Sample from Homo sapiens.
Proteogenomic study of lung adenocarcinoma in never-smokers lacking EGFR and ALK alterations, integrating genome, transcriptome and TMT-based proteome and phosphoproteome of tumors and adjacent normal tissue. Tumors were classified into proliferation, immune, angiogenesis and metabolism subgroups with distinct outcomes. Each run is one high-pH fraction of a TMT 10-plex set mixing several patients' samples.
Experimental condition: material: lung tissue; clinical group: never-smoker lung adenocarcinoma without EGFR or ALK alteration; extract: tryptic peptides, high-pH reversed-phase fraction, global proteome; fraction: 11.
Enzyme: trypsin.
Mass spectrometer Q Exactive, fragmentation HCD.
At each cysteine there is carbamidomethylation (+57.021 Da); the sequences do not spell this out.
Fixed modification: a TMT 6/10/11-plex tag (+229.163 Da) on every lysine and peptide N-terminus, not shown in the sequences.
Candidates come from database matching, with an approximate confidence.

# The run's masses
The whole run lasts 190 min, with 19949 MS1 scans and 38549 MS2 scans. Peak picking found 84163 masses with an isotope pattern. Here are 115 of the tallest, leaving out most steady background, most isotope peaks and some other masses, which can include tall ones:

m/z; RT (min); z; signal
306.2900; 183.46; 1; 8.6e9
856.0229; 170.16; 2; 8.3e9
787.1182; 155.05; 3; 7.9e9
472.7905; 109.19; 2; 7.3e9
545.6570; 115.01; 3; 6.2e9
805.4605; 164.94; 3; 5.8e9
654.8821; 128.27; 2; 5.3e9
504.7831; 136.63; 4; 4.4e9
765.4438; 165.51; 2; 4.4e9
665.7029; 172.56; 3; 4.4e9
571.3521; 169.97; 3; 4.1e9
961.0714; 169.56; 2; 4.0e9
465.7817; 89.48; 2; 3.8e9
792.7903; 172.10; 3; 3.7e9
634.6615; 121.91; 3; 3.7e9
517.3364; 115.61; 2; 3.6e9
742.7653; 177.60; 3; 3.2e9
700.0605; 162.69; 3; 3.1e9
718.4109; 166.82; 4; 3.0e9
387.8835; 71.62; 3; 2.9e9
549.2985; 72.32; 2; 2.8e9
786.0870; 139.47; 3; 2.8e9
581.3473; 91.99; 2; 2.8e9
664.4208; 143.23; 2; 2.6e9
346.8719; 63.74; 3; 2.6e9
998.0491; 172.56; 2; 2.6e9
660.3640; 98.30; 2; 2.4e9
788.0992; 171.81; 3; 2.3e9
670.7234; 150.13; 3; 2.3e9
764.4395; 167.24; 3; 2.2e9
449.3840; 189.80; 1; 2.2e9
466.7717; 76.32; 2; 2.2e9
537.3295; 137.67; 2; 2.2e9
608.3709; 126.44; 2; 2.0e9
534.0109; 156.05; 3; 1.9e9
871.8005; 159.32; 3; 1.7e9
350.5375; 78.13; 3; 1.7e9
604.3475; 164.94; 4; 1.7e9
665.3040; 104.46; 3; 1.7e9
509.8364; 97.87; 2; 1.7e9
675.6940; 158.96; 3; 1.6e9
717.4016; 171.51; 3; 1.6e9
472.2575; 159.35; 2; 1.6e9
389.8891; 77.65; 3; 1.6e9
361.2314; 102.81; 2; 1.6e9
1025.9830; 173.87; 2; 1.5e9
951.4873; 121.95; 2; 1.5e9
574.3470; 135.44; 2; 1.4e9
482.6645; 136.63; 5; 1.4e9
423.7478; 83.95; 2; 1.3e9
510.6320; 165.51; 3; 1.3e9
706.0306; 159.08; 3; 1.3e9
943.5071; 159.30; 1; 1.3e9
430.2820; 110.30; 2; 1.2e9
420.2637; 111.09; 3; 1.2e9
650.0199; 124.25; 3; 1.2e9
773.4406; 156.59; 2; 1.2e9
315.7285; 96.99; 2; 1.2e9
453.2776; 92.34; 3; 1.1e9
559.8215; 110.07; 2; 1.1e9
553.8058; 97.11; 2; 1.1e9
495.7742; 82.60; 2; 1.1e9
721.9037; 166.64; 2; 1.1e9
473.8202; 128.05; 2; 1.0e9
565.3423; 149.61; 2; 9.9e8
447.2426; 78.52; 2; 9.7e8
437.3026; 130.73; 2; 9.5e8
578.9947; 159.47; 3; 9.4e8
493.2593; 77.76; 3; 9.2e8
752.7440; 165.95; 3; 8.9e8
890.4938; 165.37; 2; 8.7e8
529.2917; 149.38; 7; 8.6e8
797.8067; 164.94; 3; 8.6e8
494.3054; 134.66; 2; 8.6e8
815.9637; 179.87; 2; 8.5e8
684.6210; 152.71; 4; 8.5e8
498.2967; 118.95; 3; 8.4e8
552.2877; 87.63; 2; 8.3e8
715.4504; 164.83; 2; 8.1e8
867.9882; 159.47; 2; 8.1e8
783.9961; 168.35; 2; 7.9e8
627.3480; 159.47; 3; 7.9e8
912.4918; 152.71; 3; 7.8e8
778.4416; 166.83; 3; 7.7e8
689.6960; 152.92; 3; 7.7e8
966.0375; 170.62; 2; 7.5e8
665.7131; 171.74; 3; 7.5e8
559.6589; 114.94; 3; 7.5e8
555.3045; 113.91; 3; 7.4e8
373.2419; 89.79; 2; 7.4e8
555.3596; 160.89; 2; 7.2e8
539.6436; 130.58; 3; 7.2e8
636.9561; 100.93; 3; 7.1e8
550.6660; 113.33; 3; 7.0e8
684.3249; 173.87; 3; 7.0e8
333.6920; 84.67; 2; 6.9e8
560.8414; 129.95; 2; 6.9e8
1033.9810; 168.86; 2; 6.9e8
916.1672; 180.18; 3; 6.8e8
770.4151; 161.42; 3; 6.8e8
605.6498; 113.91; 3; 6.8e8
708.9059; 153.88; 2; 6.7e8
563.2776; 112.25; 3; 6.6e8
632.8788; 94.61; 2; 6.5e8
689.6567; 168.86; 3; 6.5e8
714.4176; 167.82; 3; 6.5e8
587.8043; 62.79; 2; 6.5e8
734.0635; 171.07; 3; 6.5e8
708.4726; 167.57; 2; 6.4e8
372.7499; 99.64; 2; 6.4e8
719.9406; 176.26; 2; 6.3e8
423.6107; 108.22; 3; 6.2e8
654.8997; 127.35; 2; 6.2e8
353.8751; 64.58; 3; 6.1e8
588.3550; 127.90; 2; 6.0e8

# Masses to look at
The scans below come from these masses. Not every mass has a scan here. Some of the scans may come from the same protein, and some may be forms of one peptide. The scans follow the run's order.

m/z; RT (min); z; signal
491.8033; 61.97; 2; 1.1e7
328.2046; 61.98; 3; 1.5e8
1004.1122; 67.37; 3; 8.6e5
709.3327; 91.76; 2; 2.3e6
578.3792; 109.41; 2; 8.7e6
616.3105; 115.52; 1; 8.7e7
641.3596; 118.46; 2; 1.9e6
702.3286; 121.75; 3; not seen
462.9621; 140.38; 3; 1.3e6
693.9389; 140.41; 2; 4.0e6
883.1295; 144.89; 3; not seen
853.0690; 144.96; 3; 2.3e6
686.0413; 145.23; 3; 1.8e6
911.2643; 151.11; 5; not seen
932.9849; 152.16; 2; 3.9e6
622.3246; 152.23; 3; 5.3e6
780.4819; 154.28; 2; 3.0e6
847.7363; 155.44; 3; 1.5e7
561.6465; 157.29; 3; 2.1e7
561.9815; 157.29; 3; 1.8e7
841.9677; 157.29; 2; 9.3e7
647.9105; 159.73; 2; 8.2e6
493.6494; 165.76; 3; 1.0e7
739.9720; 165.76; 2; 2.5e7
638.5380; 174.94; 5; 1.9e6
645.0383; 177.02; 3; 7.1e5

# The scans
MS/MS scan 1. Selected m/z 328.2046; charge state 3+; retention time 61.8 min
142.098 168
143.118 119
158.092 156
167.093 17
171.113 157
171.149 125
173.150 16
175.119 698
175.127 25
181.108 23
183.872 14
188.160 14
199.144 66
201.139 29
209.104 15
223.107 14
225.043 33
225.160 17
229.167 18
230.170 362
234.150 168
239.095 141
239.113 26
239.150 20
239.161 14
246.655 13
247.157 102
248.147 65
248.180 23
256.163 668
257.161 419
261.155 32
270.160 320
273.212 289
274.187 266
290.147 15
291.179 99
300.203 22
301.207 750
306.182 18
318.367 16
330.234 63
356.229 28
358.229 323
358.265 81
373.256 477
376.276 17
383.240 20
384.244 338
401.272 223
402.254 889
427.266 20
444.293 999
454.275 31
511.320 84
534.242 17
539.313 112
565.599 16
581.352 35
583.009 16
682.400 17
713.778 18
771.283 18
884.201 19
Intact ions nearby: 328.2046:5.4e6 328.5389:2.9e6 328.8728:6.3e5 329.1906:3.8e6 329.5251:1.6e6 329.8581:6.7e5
Annotated peaks:
y1 +R: 175.119
y2 +V: 274.187
y3 +V: 373.256
y4 +A: 444.293
y5 +H: 581.352
y5^2: 291.179
y6 +T: 682.400
b1 +A: 301.207
b2 +T: 402.254
b3 +H: 539.313
b3^2: 270.160
y1-NH3: 158.092
y2-NH3: 257.161
y3-NH3: 356.229
y4-NH3: 427.266
b2-H2O: 384.244
b3-H2O^2: 261.155
a1: 273.212
a3: 511.320
int. AV-CO: 143.118
int. AV: 171.113
int. VV-CO: 171.149
int. HA-CO: 181.108
int. VV: 199.144
int. HA: 209.104
int. TH: 239.113
intact tag: 230.170
Top hit: ATHAVVR
How sure: 0.99
Protein: N(G),N(G)-dimethylarginine dimethylaminohydrolase 1 (DDAH1, O94760)

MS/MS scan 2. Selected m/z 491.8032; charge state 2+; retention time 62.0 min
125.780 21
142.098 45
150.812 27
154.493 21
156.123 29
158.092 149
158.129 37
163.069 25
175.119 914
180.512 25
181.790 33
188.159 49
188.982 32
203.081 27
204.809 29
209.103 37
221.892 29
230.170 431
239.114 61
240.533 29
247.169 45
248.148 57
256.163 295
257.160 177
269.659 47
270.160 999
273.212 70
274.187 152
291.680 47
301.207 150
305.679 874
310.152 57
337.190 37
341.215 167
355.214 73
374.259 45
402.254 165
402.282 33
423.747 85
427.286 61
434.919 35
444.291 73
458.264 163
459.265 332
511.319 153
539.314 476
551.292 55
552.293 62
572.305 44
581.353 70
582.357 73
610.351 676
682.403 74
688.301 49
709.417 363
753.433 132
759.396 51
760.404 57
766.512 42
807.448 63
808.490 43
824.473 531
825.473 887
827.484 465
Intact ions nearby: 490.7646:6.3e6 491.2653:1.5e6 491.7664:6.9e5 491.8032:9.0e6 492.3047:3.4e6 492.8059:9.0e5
Same neutral mass as scan 1, at another charge and at about the same time. Recurring here: scan 1's b1, b2, b3, y1, y2, y4, y5 and y6.
Annotated peaks:
y1 +R: 175.119
y2 +V: 274.187
y4 +AV: 444.291
y5 +H: 581.353
y6 +T: 682.403
b1 +A: 301.207
b2 +T: 402.254
b3 +H: 539.314
b4 +A: 610.351
b4^2: 305.679
b5 +V: 709.417
b5^2: 355.214
b6 +V: 808.490
y1-NH3: 158.092
y2-NH3: 257.160
a1: 273.212
a2: 374.259
a3: 511.319
a4: 582.357
int. HA: 209.103
int. TH: 239.114
int. THA: 310.152
intact tag: 230.170
Top hit: ATHAVVR
How sure: 0.99
Protein: N(G),N(G)-dimethylarginine dimethylaminohydrolase 1 (DDAH1, O94760)

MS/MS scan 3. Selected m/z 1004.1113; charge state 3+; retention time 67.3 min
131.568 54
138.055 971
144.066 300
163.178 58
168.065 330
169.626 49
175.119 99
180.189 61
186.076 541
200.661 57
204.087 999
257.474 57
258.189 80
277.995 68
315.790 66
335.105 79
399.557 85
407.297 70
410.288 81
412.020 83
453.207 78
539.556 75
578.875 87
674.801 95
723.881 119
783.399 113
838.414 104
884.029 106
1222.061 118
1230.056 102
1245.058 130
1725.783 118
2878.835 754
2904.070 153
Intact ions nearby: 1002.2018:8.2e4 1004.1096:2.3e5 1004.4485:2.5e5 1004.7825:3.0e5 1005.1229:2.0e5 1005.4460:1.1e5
Annotated peaks: no ion series assigned
Top hit: unidentified

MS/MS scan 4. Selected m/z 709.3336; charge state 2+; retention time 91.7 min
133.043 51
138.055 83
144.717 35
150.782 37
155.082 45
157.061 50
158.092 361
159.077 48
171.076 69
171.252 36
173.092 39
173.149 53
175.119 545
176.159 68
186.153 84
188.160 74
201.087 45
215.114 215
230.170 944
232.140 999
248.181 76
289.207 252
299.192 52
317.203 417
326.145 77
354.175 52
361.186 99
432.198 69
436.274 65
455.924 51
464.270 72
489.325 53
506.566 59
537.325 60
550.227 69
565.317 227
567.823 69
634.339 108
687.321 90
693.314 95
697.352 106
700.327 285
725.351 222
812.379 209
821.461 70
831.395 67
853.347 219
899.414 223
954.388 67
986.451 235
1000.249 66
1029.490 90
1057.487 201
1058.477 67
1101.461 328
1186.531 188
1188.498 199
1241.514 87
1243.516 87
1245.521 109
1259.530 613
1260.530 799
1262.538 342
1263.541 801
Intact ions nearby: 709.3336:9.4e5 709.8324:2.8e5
Annotated peaks:
y1 +R: 175.119
y2 +G: 232.140
y3 +E: 361.186
y7: 693.314
y8 +C: 853.347
y9 +T: 954.388
y10 +F: 1101.461
b1 +S: 317.203
b2 +F: 464.270
b3 +T: 565.317
b4 +C: 725.351
b5 +S: 812.379
b6 +S: 899.414
b7 +S: 986.451
b8 +A: 1057.487
b9 +E: 1186.531
y1-NH3: 158.092
y2-NH3: 215.114
a1: 289.207
a2: 436.274
a3: 537.325
a4: 697.352
a8: 1029.490
precursor-H2O^2: 700.327
int. SA: 159.077
int. AE-CO: 173.092
int. AE: 201.087
imm(C(cam)): 133.043
intact tag: 230.170
Top hit: SFTCSSSAEGR
How sure: 0.99
Protein: Phosphatidylinositol 3,4,5-trisphosphate 5-phosphatase 1 (INPP5D, Q92835)

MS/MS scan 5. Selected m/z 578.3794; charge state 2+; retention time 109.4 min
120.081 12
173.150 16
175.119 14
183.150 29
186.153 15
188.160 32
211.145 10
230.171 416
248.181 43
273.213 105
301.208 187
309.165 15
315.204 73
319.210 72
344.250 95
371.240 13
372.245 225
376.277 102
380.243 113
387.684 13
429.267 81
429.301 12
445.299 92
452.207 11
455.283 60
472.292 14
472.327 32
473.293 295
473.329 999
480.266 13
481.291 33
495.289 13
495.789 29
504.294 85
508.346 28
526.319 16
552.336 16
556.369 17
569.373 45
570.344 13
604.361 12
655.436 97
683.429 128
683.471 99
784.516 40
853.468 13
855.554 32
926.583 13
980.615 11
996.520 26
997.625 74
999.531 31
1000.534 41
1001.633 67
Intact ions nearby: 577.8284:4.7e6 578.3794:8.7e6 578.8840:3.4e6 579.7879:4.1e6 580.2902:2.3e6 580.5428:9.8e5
Annotated peaks:
y1 +K: 376.277
y2 +P: 473.329
y4 +PI: 683.471
y5 +T: 784.516
y6 +A: 855.554
b1 +A: 301.208
b2 +A: 372.245
b3 +T: 473.293
b4 +P: 570.344
b5 +I: 683.429
b3-H2O: 455.283
b4-H2O: 552.336
a1: 273.213
a2: 344.250
a3: 445.299
a5: 655.436
precursor-H2O^2: 569.373
int. PI-CO: 183.150
int. PI: 211.145
intact tag: 230.171
Top hit: AATPIPK
How sure: 0.50
Also possible: AATPLPK [0.50]
These differ only by I and L, which have the same mass.
Protein: Dipeptidyl peptidase 1 (CTSC, P53634) (or a close relative)

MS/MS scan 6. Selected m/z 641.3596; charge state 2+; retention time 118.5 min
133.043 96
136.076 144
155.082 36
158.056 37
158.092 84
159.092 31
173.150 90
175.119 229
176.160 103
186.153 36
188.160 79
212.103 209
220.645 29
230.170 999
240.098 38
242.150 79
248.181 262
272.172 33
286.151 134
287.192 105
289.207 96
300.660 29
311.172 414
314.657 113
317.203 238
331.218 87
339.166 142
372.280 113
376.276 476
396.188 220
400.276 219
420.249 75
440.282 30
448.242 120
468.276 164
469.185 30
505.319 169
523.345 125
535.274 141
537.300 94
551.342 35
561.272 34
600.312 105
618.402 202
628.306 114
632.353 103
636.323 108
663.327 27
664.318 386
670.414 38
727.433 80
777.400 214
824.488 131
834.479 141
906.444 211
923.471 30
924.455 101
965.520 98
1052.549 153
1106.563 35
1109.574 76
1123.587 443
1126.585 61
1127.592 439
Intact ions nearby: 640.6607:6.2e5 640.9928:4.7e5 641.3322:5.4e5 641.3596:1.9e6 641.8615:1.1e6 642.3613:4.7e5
Annotated peaks:
y1 +K: 376.276
y2 +E: 505.319
y3 +L: 618.402
y5 +SE: 834.479
y6 +M: 965.520
b1 +S: 317.203
b2 +M: 448.242
b3 +S: 535.274
b4 +E: 664.318
b5 +L: 777.400
b6 +E: 906.444
a1: 289.207
a2: 420.249
a4: 636.323
precursor-H2O^2: 632.353
intact tag: 230.170
Top hit: SMSELEK
How sure: 0.99
Protein: N(G),N(G)-dimethylarginine dimethylaminohydrolase 1 (DDAH1, O94760)

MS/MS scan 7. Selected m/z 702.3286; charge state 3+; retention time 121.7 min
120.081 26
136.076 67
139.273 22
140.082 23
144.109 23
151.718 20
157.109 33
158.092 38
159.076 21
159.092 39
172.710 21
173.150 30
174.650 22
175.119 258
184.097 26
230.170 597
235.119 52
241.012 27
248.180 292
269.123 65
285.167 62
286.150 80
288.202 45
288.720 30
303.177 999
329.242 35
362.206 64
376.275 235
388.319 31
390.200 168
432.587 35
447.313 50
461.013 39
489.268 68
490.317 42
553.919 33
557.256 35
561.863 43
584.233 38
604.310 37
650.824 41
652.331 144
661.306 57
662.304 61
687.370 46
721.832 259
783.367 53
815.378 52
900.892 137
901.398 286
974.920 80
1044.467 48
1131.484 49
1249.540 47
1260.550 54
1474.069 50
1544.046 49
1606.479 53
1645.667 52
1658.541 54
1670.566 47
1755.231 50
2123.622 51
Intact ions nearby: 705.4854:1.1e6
Annotated peaks:
y1 +R: 175.119
y2 +Q: 303.177
y5 +WGD: 661.306
b1 +C: 390.200
b2 +V: 489.268
b3 +Y: 652.331
b4 +M: 783.367
b10^2: 721.832
b13^2 +WGD: 900.892
y1-H2O: 157.109
y1-NH3: 158.092
y2-H2O: 285.167
y2-NH3: 286.150
y9-NH3: 1131.484
a1: 362.206
int. AS: 159.076
imm(Y): 136.076
imm(W): 159.092
intact tag: 230.170
y5 M+1: 662.304
b13^2 M+1: 901.398
Top hit: CVYMTASREDWGDQR picked at isotope +2
How sure: 0.99
Protein: C-type mannose receptor 2 (MRC2, Q9UBG0)

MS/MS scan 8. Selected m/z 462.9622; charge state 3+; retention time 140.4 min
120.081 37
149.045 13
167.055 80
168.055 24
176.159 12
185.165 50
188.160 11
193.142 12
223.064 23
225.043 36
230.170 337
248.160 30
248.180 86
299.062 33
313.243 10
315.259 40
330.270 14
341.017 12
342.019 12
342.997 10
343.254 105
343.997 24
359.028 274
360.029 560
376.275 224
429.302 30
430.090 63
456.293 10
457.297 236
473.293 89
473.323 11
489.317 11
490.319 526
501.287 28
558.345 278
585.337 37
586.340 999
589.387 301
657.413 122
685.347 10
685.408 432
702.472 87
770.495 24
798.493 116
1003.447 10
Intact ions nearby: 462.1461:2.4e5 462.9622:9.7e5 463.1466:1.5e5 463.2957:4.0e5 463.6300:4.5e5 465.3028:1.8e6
Annotated peaks:
y1 +K: 376.275
y2 +N: 490.319
y3 +V: 589.387
y4 +I: 702.472
b1 +L: 343.254
b2 +N: 457.297
b3 +E: 586.340
b4 +V: 685.408
b5 +I: 798.493
y2-NH3: 473.293
a1: 315.259
a2: 429.302
a3: 558.345
a4: 657.413
a5: 770.495
intact tag: 230.170
Top hit: LNEVIVNK
How sure: 0.99
Protein: Solute carrier family 12 member 6 (SLC12A6, Q9UHW9)

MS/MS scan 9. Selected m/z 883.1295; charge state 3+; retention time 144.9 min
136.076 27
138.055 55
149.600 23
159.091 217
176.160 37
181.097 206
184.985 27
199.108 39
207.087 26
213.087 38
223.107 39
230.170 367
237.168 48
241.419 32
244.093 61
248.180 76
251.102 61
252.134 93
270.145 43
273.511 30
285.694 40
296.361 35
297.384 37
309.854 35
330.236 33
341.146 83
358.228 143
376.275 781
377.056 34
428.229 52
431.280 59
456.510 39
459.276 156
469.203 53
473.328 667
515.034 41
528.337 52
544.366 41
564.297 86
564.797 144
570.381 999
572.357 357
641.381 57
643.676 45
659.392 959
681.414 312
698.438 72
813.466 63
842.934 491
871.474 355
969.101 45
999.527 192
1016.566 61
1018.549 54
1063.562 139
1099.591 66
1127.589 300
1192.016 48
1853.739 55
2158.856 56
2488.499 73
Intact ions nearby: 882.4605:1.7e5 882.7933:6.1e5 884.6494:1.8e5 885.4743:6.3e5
Annotated peaks:
y1 +K: 376.275
y2 +P: 473.328
y2^2: 237.168
y3 +P: 570.381
y3^2: 285.694
y4 +Q: 698.438
y5 +D: 813.466
y7 +SY: 1063.562
b1 +Q: 358.228
b2 +T: 459.276
b3 +L: 572.357
b4 +S: 659.392
b6 +PD: 871.474
b7 +Q: 999.527
b8 +Q: 1127.589
y4-NH3: 681.414
b4-H2O: 641.381
a1: 330.236
a2: 431.280
a3: 544.366
a8: 1099.591
int. PT-H2O: 181.097
int. PT: 199.108
int. PD: 213.087
int. SY-CO: 223.107
int. DQ: 244.093
int. SY: 251.102
int. PTA-H2O: 252.134
int. PTA: 270.145
int. PDQ: 341.146
int. PDQQ: 469.203
imm(Y): 136.076
imm(W): 159.091
intact tag: 230.170
Top hit: QTLSPDQQPTAWSYDQPPK picked at isotope +2
How sure: 0.99
Protein: Phosphatidylinositol 3,4,5-trisphosphate 5-phosphatase 1 (INPP5D, Q92835)

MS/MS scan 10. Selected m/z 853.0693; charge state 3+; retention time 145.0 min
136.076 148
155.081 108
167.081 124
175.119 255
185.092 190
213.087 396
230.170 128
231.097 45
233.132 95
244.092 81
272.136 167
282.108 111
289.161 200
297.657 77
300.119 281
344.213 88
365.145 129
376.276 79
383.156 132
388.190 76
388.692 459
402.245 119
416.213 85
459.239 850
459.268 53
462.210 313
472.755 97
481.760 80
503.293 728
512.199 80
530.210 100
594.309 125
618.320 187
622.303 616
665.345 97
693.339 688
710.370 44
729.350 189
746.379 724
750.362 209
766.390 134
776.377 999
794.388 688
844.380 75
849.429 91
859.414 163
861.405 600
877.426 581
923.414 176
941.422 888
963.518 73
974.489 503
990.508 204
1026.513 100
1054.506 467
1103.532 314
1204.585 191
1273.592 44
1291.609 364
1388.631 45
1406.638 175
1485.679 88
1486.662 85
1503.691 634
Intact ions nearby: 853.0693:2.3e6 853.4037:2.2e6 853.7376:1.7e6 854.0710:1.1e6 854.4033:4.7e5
Annotated peaks:
y1 +R: 175.119
y2 +N: 289.161
y3 +I: 402.245
y4 +T: 503.293
y5 +D: 618.320
y6 +Q: 746.379
y7 +D: 861.405
y8 +I: 974.489
y9 +E: 1103.532
y10 +T: 1204.585
y11 +S: 1291.609
y12 +D: 1406.638
y13 +P: 1503.691
b1 +N: 344.213
b2 +D: 459.239
b3 +Y: 622.303
b4 +A: 693.339
b5 +T: 794.388
b6 +M[Oxidation]: 941.422
b7 +L: 1054.506
y2-NH3: 272.136
y6-NH3: 729.350
y7-NH3: 844.380
y11-H2O: 1273.592
y12-H2O: 1388.631
y13-H2O: 1485.679
y13-NH3: 1486.662
b5-H2O: 776.377
b6-CH4SO: 877.426
b6-H2O: 923.414
b7-CH4SO: 990.508
a3: 594.309
a4: 665.345
a5: 766.390
a7: 1026.513
int. PD-CO: 185.092
int. PD: 213.087
int. TE: 231.097
int. DQ: 244.092
int. PDS-H2O: 282.108
int. PDS: 300.119
int. PDSTE: 530.210
imm(Y): 136.076
intact tag: 230.170
Top hit: NDYATM[Oxidation]LPDSTEIDQDTINR
How sure: 0.99
Protein: Collagen alpha-2(VI) chain (COL6A2, P12110)

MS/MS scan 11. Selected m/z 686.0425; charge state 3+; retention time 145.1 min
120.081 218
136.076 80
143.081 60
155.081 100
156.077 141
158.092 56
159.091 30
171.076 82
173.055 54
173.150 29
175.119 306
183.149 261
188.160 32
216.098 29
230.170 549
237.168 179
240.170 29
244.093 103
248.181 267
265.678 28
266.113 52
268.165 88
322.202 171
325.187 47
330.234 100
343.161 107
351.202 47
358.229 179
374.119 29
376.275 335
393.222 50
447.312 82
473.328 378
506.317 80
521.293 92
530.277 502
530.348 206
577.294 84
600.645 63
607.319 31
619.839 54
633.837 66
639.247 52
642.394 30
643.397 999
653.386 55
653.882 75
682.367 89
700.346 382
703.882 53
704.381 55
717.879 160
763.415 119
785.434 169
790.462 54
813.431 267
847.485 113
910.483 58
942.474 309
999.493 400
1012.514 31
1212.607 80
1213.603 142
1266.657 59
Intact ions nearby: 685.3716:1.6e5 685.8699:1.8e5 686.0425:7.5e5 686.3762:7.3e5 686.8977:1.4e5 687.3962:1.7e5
Annotated peaks:
y1 +K: 376.275
y2 +P: 473.328
y2^2: 237.168
y3 +G: 530.348
y3^2: 265.678
y4 +P[Oxidation]: 643.397
y4^2: 322.202
y5 +F: 790.462
y6 +G: 847.485
b1 +Q: 358.229
b3 +GD: 530.277
b5 +P[Oxidation]G: 700.346
b6 +I: 813.431
b7 +E: 942.474
b8 +G: 999.493
b11 +PIG: 1266.657
a1: 330.234
a6: 785.434
int. P[Oxidation]G-CO: 143.081
int. GP: 155.081
int. P[Oxidation]G: 171.076
int. GD: 173.055
int. GPI: 268.165
int. GPIG: 325.187
imm(F): 120.081
intact tag: 230.170
Top hit: QGDP[Oxidation]GIEGPIGFP[Oxidation]GPK
How sure: 0.75
Protein: Collagen alpha-2(VI) chain (COL6A2, P12110), if the peptide is right

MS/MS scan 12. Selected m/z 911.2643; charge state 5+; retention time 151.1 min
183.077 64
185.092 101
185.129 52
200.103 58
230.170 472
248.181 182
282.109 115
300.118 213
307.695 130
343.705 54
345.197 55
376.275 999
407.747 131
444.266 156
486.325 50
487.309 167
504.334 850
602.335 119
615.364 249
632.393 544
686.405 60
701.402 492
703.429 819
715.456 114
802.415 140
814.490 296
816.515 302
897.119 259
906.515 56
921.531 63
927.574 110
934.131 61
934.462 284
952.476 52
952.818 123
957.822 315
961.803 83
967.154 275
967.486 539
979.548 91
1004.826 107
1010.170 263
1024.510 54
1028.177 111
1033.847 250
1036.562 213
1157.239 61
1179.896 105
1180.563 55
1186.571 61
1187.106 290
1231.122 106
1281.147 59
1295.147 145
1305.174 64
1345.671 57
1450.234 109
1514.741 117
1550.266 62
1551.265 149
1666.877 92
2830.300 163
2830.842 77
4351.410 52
Annotated peaks:
y1 +K: 376.275
y2 +Q: 504.334
y3 +Q: 632.393
y4 +A: 703.429
y5 +I: 816.515
b2 +VD: 444.266
b4 +TG: 602.335
b5 +V: 701.402
b6 +I: 814.490
b7 +L: 927.574
b13^2: 921.531
b15^2 +DD: 1036.562
b18^2 +GED: 1187.106
b20^2 +SE: 1295.147
y2-H2O: 486.325
y2-NH3: 487.309
y3-NH3: 615.364
y4-NH3: 686.405
y4-NH3^2: 343.705
int. PS: 185.092
int. IA: 185.129
int. AQ: 200.103
int. PSD-H2O: 282.109
int. PSD: 300.118
intact tag: 230.170
Top hit: VDTGVILEEGELKDDGEDSEM[Oxidation]QVEAPSDSSVIAQQK picked at isotope +1
How sure: 0.75
Also possible: VDTGVILEEGELKDDGEDSEMQVEAP[Oxidation]SDSSVIAQQK picked at isotope +1 [0.15]
Positional isomers that this scan does not fully resolve.
Protein: Cleavage and polyadenylation specificity factor subunit 2 (CPSF2, Q9P2I0)

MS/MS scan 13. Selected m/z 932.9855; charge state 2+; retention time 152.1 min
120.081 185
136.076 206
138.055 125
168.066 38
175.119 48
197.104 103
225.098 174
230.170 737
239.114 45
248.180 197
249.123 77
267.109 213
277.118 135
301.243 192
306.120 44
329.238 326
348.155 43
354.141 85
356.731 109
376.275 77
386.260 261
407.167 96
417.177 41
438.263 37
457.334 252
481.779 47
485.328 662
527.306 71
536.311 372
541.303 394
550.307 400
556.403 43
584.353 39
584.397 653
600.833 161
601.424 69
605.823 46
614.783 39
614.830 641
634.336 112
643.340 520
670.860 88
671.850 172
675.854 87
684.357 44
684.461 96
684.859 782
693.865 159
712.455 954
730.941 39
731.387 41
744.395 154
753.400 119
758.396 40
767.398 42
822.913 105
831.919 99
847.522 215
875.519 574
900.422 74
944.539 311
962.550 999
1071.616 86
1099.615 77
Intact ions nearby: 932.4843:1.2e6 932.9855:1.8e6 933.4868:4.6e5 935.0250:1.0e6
Annotated peaks:
b1 +V: 329.238
b2 +G: 386.260
b3 +V: 485.328
b4 +V: 584.397
b5 +Q: 712.455
b6 +Y: 875.519
b7 +S: 962.550
b8 +H: 1099.615
b8^2: 550.307
b9^2 +E: 614.830
b10^2 +G: 643.340
b11^2 +T: 693.865
b12^2 +F: 767.398
b13^2 +E: 831.919
b7-H2O: 944.539
b8-H2O^2: 541.303
b9-H2O^2: 605.823
b10-H2O^2: 634.336
b11-H2O^2: 684.859
b12-H2O^2: 758.396
b13-H2O^2: 822.913
a1: 301.243
a3: 457.334
a4: 556.403
a5: 684.461
a6: 847.522
a8: 1071.616
int. SH-CO: 197.104
int. SH: 225.098
int. HE-CO: 239.114
int. TF: 249.123
int. HE: 267.109
int. FE: 277.118
int. FEA: 348.155
int. SHE: 354.141
imm(F): 120.081
imm(Y): 136.076
intact tag: 230.170
Top hit: VGVVQYSHEGTFEAI
How sure: 0.99
Protein: Collagen alpha-2(VI) chain (COL6A2, P12110)

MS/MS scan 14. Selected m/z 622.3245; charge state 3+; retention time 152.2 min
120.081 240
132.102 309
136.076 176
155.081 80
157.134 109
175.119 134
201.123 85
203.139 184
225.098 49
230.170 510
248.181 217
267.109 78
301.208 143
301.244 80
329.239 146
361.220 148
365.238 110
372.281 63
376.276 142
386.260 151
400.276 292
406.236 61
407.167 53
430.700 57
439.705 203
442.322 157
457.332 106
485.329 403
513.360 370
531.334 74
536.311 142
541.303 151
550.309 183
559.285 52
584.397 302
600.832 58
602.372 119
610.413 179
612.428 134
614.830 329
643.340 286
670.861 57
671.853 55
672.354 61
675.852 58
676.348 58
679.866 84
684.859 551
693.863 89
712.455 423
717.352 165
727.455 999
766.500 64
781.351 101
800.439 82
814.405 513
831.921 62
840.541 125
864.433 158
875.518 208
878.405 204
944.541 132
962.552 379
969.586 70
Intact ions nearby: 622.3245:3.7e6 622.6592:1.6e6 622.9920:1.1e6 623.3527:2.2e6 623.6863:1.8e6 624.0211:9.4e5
Same neutral mass as scan 13, in a different charge state and at about the same time. Recurring here: scan 13's b5, b6, b7, b8^2, b9^2, b10^2, b11^2 and b13^2.
Annotated peaks:
y1 +I: 132.102
y2 +A: 203.139
b1 +V: 329.239
b2 +G: 386.260
b3 +V: 485.329
b4 +V: 584.397
b5 +Q: 712.455
b6 +Y: 875.518
b7 +S: 962.552
b8^2 +H: 550.309
b9^2 +E: 614.830
b10^2 +G: 643.340
b11^2 +T: 693.863
b13^2 +FE: 831.921
b7-H2O: 944.541
b8-H2O^2: 541.303
b11-H2O^2: 684.859
a1: 301.244
a3: 457.332
int. SH: 225.098
int. HE: 267.109
imm(F): 120.081
imm(Y): 136.076
intact tag: 230.170
Top hit: VGVVQYSHEGTFEAI
How sure: 0.99
Protein: Collagen alpha-2(VI) chain (COL6A2, P12110)

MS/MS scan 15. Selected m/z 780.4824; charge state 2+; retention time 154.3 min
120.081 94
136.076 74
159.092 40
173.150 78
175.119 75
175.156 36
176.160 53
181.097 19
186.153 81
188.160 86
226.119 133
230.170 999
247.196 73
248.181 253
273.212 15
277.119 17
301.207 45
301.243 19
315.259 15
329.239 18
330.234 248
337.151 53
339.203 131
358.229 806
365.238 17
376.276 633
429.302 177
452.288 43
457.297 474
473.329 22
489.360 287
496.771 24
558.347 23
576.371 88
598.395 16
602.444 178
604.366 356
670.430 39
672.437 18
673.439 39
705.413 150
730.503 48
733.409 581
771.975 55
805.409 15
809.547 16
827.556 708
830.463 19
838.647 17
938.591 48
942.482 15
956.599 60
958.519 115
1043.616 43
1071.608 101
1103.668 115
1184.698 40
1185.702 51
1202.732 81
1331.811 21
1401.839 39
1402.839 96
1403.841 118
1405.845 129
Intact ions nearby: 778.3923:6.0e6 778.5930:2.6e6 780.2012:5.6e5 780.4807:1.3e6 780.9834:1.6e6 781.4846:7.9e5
Annotated peaks:
y1 +K: 376.276
y2 +L: 489.360
y3 +L: 602.444
y4 +Q: 730.503
y5 +P: 827.556
y6 +E: 956.599
y7 +F: 1103.668
y8 +V: 1202.732
b1 +Q: 358.229
b2 +V: 457.297
b3 +F: 604.366
b4 +E: 733.409
b5 +P: 830.463
b6 +Q: 958.519
b7 +L: 1071.608
b8 +L: 1184.698
y6-H2O: 938.591
y8-NH3: 1185.702
a1: 330.234
a2: 429.302
a3: 576.371
a4: 705.413
a7: 1043.616
precursor-NH3^2: 771.975
int. PQ: 226.119
int. FE: 277.119
int. PQL: 339.203
int. PQLL: 452.288
imm(F): 120.081
intact tag: 230.170
Top hit: QVFEPQLLK
How sure: 0.99
Protein: Cytochrome P450 7B1 (CYP7B1, O75881)

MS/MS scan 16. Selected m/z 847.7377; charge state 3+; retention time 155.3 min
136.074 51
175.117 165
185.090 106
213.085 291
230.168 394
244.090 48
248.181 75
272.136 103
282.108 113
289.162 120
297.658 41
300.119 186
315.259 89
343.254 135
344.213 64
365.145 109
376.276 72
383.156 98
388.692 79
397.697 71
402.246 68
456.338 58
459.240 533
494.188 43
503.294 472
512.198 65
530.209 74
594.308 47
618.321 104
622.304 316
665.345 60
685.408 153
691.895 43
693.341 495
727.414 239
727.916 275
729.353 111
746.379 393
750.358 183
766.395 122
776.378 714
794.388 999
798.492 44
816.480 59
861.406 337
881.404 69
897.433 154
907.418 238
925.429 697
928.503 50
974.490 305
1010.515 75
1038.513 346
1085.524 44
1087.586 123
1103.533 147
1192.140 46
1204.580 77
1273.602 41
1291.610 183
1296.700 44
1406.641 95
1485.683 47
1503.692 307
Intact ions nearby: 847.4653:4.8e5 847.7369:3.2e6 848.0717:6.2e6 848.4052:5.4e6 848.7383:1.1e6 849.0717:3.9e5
Relative to scan 10, the neutral mass is about 15.99 Da lighter. The peaks in common include scan 10's y6, y7, y8, y9, y10, y11, y12 and y13. Shifted by that mass: that scan's b6 to 925.429, b7 to 1038.513.
Annotated peaks:
y1 +R: 175.117
y2 +N: 289.162
y3 +I: 402.246
y4 +T: 503.294
y5 +D: 618.321
y6 +Q: 746.379
y7 +D: 861.406
y8 +I: 974.490
y9 +E: 1103.533
y10 +T: 1204.580
y11 +S: 1291.610
y12 +D: 1406.641
y13 +P: 1503.692
b1 +N: 344.213
b2 +D: 459.240
b3 +Y: 622.304
b4 +A: 693.341
b5 +T: 794.388
b6 +M: 925.429
b7 +L: 1038.513
y2-NH3: 272.136
y6-NH3: 729.353
y9-H2O: 1085.524
y11-H2O: 1273.602
y13-H2O: 1485.683
b5-H2O: 776.378
b6-H2O: 907.418
a3: 594.308
a4: 665.345
a5: 766.395
a6: 897.433
a7: 1010.515
int. PD-CO: 185.090
int. PD: 213.085
int. DQ: 244.090
int. PDS-H2O: 282.108
int. PDS: 300.119
int. PDSTE: 530.209
imm(Y): 136.074
intact tag: 230.168
Top hit: NDYATMLPDSTEIDQDTINR
How sure: 0.99
Protein: Collagen alpha-2(VI) chain (COL6A2, P12110)

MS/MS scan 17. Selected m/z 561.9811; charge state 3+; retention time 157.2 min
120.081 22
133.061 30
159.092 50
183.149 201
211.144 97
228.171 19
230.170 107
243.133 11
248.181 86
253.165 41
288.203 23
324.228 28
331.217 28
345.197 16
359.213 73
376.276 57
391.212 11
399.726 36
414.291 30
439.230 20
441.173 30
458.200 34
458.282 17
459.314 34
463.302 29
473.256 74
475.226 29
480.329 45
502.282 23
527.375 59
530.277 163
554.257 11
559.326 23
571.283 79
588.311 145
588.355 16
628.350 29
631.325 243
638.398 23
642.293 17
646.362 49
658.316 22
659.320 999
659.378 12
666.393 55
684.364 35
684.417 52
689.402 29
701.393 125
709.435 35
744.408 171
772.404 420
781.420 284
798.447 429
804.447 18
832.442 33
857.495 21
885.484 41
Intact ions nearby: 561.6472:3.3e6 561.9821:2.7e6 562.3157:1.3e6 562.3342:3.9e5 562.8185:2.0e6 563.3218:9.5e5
Annotated peaks:
y1 +N: 133.061
y4 +RGE: 475.226
y5 +L: 588.311
y6 +I: 701.393
y7 +P: 798.447
y7^2: 399.726
b1 +E: 359.213
b2 +N: 473.256
b3 +G: 530.277
b4 +E: 659.320
b5 +L: 772.404
b6 +L: 885.484
y4-NH3: 458.200
y5-NH3: 571.283
y6-NH3: 684.364
y7-NH3: 781.420
y7-NH3^2: 391.212
b4-NH3: 642.293
a1: 331.217
a3: 502.282
a4: 631.325
a5: 744.408
a6: 857.495
int. LP-CO: 183.149
int. LP: 211.144
int. EL: 243.133
int. LLP: 324.228
int. PILR: 480.329
int. PILRGE: 666.393
intact tag: 230.170
Top hit: ENGELLPILRGEN picked at isotope +1
How sure: 0.99
Protein: Glutaredoxin-3 (GLRX3, O76003)

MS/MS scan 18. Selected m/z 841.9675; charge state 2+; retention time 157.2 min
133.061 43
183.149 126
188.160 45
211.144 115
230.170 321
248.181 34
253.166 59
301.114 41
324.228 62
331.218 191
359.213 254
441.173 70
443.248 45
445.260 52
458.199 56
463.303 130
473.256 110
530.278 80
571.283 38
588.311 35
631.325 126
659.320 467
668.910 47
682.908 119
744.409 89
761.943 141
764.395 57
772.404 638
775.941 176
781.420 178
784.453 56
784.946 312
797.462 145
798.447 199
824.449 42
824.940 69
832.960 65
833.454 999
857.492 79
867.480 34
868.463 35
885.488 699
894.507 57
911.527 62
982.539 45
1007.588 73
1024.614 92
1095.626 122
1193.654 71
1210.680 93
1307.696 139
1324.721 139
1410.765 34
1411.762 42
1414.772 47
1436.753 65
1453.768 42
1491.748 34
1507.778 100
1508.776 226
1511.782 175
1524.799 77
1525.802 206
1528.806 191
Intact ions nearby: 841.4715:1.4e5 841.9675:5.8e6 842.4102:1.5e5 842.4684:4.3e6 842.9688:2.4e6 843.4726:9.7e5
Annotated peaks:
y1 +N: 133.061
y5: 588.311
y7 +PI: 798.447
y8 +L: 911.527
y9 +L: 1024.614
y11 +GE: 1210.680
y12 +N: 1324.721
b1 +E: 359.213
b2 +N: 473.256
b3 +G: 530.278
b4 +E: 659.320
b5 +L: 772.404
b6 +L: 885.488
b7 +P: 982.539
b8 +I: 1095.626
b10^2 +LR: 682.908
b12^2 +GE: 775.941
y3-H2O: 301.114
y4-NH3: 458.199
y5-NH3: 571.283
y7-NH3: 781.420
y8-NH3: 894.507
y9-NH3: 1007.588
y11-NH3: 1193.654
y12-NH3: 1307.696
b6-H2O: 867.480
b6-NH3: 868.463
a1: 331.218
a2: 445.260
a4: 631.325
a5: 744.409
a6: 857.492
precursor-H2O^2: 832.960
precursor-NH3^2: 833.454
int. LP-CO: 183.149
int. LP: 211.144
int. LLP: 324.228
intact tag: 230.170
Top hit: ENGELLPILRGEN
How sure: 0.99
Protein: Glutaredoxin-3 (GLRX3, O76003)

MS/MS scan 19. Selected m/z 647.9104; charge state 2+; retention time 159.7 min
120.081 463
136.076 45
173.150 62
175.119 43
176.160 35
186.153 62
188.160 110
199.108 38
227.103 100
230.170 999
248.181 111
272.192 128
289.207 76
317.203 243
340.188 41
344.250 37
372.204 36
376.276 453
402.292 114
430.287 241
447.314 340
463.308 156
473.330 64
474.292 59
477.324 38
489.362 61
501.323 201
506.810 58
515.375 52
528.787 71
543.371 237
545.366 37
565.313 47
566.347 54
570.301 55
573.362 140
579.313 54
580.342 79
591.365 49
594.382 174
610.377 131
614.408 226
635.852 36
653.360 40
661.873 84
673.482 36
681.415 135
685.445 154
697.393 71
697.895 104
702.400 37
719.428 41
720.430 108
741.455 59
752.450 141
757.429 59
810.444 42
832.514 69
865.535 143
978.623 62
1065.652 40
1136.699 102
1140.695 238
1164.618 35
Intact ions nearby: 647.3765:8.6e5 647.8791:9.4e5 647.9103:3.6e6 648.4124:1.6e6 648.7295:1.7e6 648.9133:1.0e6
Annotated peaks:
y1 +K: 376.276
y2 +S: 463.308
y3 +F: 610.377
y4 +A: 681.415
y5 +A: 752.450
y6 +L: 865.535
y7 +I: 978.623
b1 +S: 317.203
b2 +I: 430.287
b3 +L: 543.371
b4 +A: 614.408
b5 +A: 685.445
b6 +F: 832.514
a1: 289.207
a2: 402.292
a3: 515.375
imm(F): 120.081
intact tag: 230.170
Top hit: SILAAFSK
How sure: 0.99
Protein: Adenylate kinase 2, mitochondrial (AK2, P54819)

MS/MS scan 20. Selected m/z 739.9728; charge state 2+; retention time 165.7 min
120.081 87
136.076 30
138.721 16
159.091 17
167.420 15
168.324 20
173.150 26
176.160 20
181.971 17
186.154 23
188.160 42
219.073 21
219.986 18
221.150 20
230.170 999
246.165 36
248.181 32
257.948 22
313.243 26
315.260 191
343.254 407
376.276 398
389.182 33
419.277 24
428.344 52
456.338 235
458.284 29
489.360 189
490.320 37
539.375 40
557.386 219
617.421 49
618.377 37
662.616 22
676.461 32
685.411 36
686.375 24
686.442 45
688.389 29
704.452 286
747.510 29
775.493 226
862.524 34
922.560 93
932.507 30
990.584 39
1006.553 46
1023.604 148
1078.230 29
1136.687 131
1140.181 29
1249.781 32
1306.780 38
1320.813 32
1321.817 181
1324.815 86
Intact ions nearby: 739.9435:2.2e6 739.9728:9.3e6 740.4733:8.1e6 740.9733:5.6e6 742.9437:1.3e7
Annotated peaks:
y1 +K: 376.276
y2 +L: 489.360
y3 +Q: 617.421
y6 +FAS: 922.560
y7 +T: 1023.604
y8 +L: 1136.687
b1 +L: 343.254
b2 +L: 456.338
b3 +T: 557.386
b4 +F: 704.452
b5 +A: 775.493
b6 +S: 862.524
b7 +Q: 990.584
b3-H2O: 539.375
b4-H2O: 686.442
a1: 315.260
a2: 428.344
a4: 676.461
imm(F): 120.081
intact tag: 230.170
Top hit: LLTFASQLK
How sure: 0.99
Protein: Solute carrier family 12 member 6 (SLC12A6, Q9UHW9) (or a close relative)

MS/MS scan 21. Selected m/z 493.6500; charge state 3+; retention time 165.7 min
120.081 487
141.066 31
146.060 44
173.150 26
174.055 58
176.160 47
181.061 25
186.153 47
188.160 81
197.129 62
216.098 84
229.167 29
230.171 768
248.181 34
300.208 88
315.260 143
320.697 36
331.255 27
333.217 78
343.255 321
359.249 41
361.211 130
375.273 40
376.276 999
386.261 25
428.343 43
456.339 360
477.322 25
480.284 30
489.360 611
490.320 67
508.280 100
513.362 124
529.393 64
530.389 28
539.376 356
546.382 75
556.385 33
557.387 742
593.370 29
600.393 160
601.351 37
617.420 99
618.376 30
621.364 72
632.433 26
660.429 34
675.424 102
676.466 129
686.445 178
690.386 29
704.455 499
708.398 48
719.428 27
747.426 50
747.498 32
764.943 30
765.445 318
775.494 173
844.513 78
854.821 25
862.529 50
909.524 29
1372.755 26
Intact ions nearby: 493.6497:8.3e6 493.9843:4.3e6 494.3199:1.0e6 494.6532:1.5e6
The same neutral mass as scan 20, at another charge and at about the same time. The peaks in common include scan 20's b2, b3, b4, b5, b6, y1, y2 and y3.
Annotated peaks:
y1 +K: 376.276
y2 +L: 489.360
y3 +Q: 617.420
b1 +L: 343.255
b2 +L: 456.339
b3 +T: 557.387
b4 +F: 704.455
b5 +A: 775.494
b6 +S: 862.529
y1-NH3: 359.249
y3-NH3: 600.393
b3-H2O: 539.376
b4-H2O: 686.445
b6-H2O: 844.513
a1: 315.260
a2: 428.343
a3: 529.393
a5: 747.498
int. SQ: 216.098
imm(F): 120.081
intact tag: 230.171
Top hit: LLTFASQLK
How sure: 0.99
Protein: Solute carrier family 12 member 6 (SLC12A6, Q9UHW9) (or a close relative)

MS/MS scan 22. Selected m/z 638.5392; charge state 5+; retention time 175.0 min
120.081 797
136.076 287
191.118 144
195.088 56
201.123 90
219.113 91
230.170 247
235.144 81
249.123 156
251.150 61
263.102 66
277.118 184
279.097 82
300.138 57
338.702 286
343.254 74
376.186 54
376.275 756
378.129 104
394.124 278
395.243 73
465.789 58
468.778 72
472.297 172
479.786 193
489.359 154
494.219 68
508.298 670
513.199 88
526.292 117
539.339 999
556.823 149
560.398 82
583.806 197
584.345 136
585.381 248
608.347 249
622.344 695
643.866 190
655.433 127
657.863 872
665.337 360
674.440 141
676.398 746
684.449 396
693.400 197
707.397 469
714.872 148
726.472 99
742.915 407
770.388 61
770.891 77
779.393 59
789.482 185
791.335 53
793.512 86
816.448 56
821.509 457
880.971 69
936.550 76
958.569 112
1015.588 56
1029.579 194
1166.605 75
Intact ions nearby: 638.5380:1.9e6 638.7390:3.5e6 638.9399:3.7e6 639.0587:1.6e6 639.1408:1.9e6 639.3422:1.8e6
Annotated peaks:
y1 +K: 376.275
y2 +Y: 539.339
y3 +H: 676.398
y3^2: 338.702
y4 +L: 789.482
y4^2: 395.243
y5 +F: 936.550
y5^2: 468.778
y6^2 +D: 526.292
y7 +D: 1166.605
y7^2: 583.806
y8^2 +Y: 665.337
y9^2 +V: 714.872
y10^2 +E: 779.393
b1 +L: 343.254
b2 +E: 472.297
b3 +L: 585.381
b4 +V: 684.449
b5 +H: 821.509
b6 +H: 958.569
b6^2: 479.786
b7 +G: 1015.588
b7^2: 508.298
b8^2 +P: 556.823
b9^2 +M: 622.344
b10^2 +A: 657.863
b11^2 +V: 707.397
b12^2 +A: 742.915
b13^2 +F: 816.448
b14^2 +E: 880.971
y10-H2O^2: 770.388
a5: 793.512
int. AF-CO: 191.118
int. HG: 195.088
int. AF: 219.113
int. FE-CO: 249.123
int. LH: 251.150
int. DF: 263.102
int. FE: 277.118
int. YD: 279.097
int. PMA: 300.138
int. FEV: 376.186
int. DDF: 378.129
int. YDD: 394.124
imm(F): 120.081
imm(Y): 136.076
intact tag: 230.170
y10-H2O^2 M+1: 770.891
Top hit: LELVHHGPMAVAFEVYDDFLHYK
How sure: 0.99
Protein: Dipeptidyl peptidase 1 (CTSC, P53634)

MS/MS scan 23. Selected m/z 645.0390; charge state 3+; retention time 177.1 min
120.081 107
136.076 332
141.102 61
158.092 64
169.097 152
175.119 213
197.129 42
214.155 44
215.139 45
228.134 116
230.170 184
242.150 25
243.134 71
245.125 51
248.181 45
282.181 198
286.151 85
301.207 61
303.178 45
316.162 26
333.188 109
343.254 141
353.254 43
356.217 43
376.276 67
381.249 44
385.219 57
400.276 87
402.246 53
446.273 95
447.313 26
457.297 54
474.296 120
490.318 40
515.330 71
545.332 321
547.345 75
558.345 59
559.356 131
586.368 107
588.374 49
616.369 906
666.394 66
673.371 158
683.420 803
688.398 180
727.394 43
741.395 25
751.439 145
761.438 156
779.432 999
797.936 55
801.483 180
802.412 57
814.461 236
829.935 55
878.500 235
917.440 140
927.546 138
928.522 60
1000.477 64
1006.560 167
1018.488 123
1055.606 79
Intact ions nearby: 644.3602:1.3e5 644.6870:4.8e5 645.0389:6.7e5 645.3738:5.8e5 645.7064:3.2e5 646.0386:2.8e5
Annotated peaks:
y1 +R: 175.119
y2 +Q: 303.178
y3 +V: 402.246
y4 +L: 515.330
y5 +A: 586.368
y6 +P: 683.420
y7 +M: 814.461
y8 +L: 927.546
y9 +Q: 1055.606
b1 +L: 343.254
b2 +M: 474.296
b3 +A: 545.332
b4 +A: 616.369
b5 +Y: 779.432
b6 +V: 878.500
b7 +Q: 1006.560
y1-NH3: 158.092
y2-NH3: 286.151
y3-NH3: 385.219
y6-NH3: 666.394
a4: 588.374
a5: 751.439
int. PA-CO: 141.102
int. PA: 169.097
int. QL-CO: 214.155
int. VQ: 228.134
int. QL: 242.150
int. PAL: 282.181
int. PALV: 381.249
imm(Y): 136.076
intact tag: 230.170
Top hit: LMAAYVQLMPALVQR
How sure: 0.99
Protein: Mitochondrial import inner membrane translocase subunit Tim10 B (TIMM10B, Q9Y5J6)

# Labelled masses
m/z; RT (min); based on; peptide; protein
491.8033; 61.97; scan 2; ATHAVVR; DDAH1
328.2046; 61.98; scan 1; ATHAVVR; DDAH1
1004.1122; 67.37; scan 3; unknown; -
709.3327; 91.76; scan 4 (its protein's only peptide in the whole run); SFTCSSSAEGR; INPP5D (rests on one peptide)
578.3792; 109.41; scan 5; AATPIPK (I or L uncertain); CTSC (or a close relative)
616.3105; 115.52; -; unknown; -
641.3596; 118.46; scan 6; SMSELEK; DDAH1
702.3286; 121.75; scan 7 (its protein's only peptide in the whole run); CVYMTASREDWGDQR picked at isotope +2; MRC2 (rests on one peptide)
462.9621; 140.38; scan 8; LNEVIVNK; SLC12A6
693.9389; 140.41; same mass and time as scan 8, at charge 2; LNEVIVNK; SLC12A6
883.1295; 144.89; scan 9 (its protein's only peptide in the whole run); QTLSPDQQPTAWSYDQPPK picked at isotope +2; INPP5D (rests on one peptide)
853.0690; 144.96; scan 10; NDYATM[Oxidation]LPDSTEIDQDTINR; COL6A2
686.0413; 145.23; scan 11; QGDP[Oxidation]GIEGPIGFP[Oxidation]GPK (uncertain); COL6A2, if the peptide is right
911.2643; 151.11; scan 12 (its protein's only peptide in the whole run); VDTGVILEEGELKDDGEDSEM[Oxidation]QVEAPSDSSVIAQQK picked at isotope +1 (site uncertain); CPSF2 (rests on one peptide)
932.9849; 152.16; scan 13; VGVVQYSHEGTFEAI; COL6A2
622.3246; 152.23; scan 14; VGVVQYSHEGTFEAI; COL6A2
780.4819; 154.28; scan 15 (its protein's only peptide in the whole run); QVFEPQLLK; CYP7B1 (rests on one peptide)
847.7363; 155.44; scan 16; NDYATMLPDSTEIDQDTINR; COL6A2
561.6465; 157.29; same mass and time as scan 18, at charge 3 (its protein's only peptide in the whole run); ENGELLPILRGEN; GLRX3 (rests on one peptide)
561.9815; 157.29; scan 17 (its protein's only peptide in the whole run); ENGELLPILRGEN picked at isotope +1; GLRX3 (rests on one peptide)
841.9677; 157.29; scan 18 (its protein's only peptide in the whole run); ENGELLPILRGEN; GLRX3 (rests on one peptide)
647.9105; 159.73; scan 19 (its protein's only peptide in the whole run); SILAAFSK; AK2 (rests on one peptide)
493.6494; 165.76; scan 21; LLTFASQLK; SLC12A6 (or a close relative)
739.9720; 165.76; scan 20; LLTFASQLK; SLC12A6 (or a close relative)
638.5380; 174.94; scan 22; LELVHHGPMAVAFEVYDDFLHYK; CTSC
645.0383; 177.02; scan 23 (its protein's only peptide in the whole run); LMAAYVQLMPALVQR; TIMM10B (rests on one peptide)

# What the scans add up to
- Scans 1, 2 and 6: 2 peptides of N(G),N(G)-dimethylarginine dimethylaminohydrolase 1 (DDAH1, O94760). These scans cover residues 13-19 and 261-267 of its 285 residues.
- Scans 4 and 9: 2 peptides of Phosphatidylinositol 3,4,5-trisphosphate 5-phosphatase 1 (INPP5D, Q92835). These scans cover residues 931-949 and 1085-1095 of its 1189 residues.
- Scans 5 and 22: 2 peptides of Dipeptidyl peptidase 1 (CTSC, P53634). These scans cover residues 362-384 and 456-462 of its 463 residues. 1 of the peptides could also come from a close relative.
- Scans 8, 20 and 21: 2 peptides of Solute carrier family 12 member 6 (SLC12A6, Q9UHW9). These scans cover residues 776-784 and 1090-1097 of its 1150 residues. 1 of the peptides could also come from a close relative.
- Scans 10, 13, 14 and 16: 2 peptides of Collagen alpha-2(VI) chain (COL6A2, P12110). These scans cover residues 214-233 and 660-674 of its 1019 residues. Scan 11 may belong here too.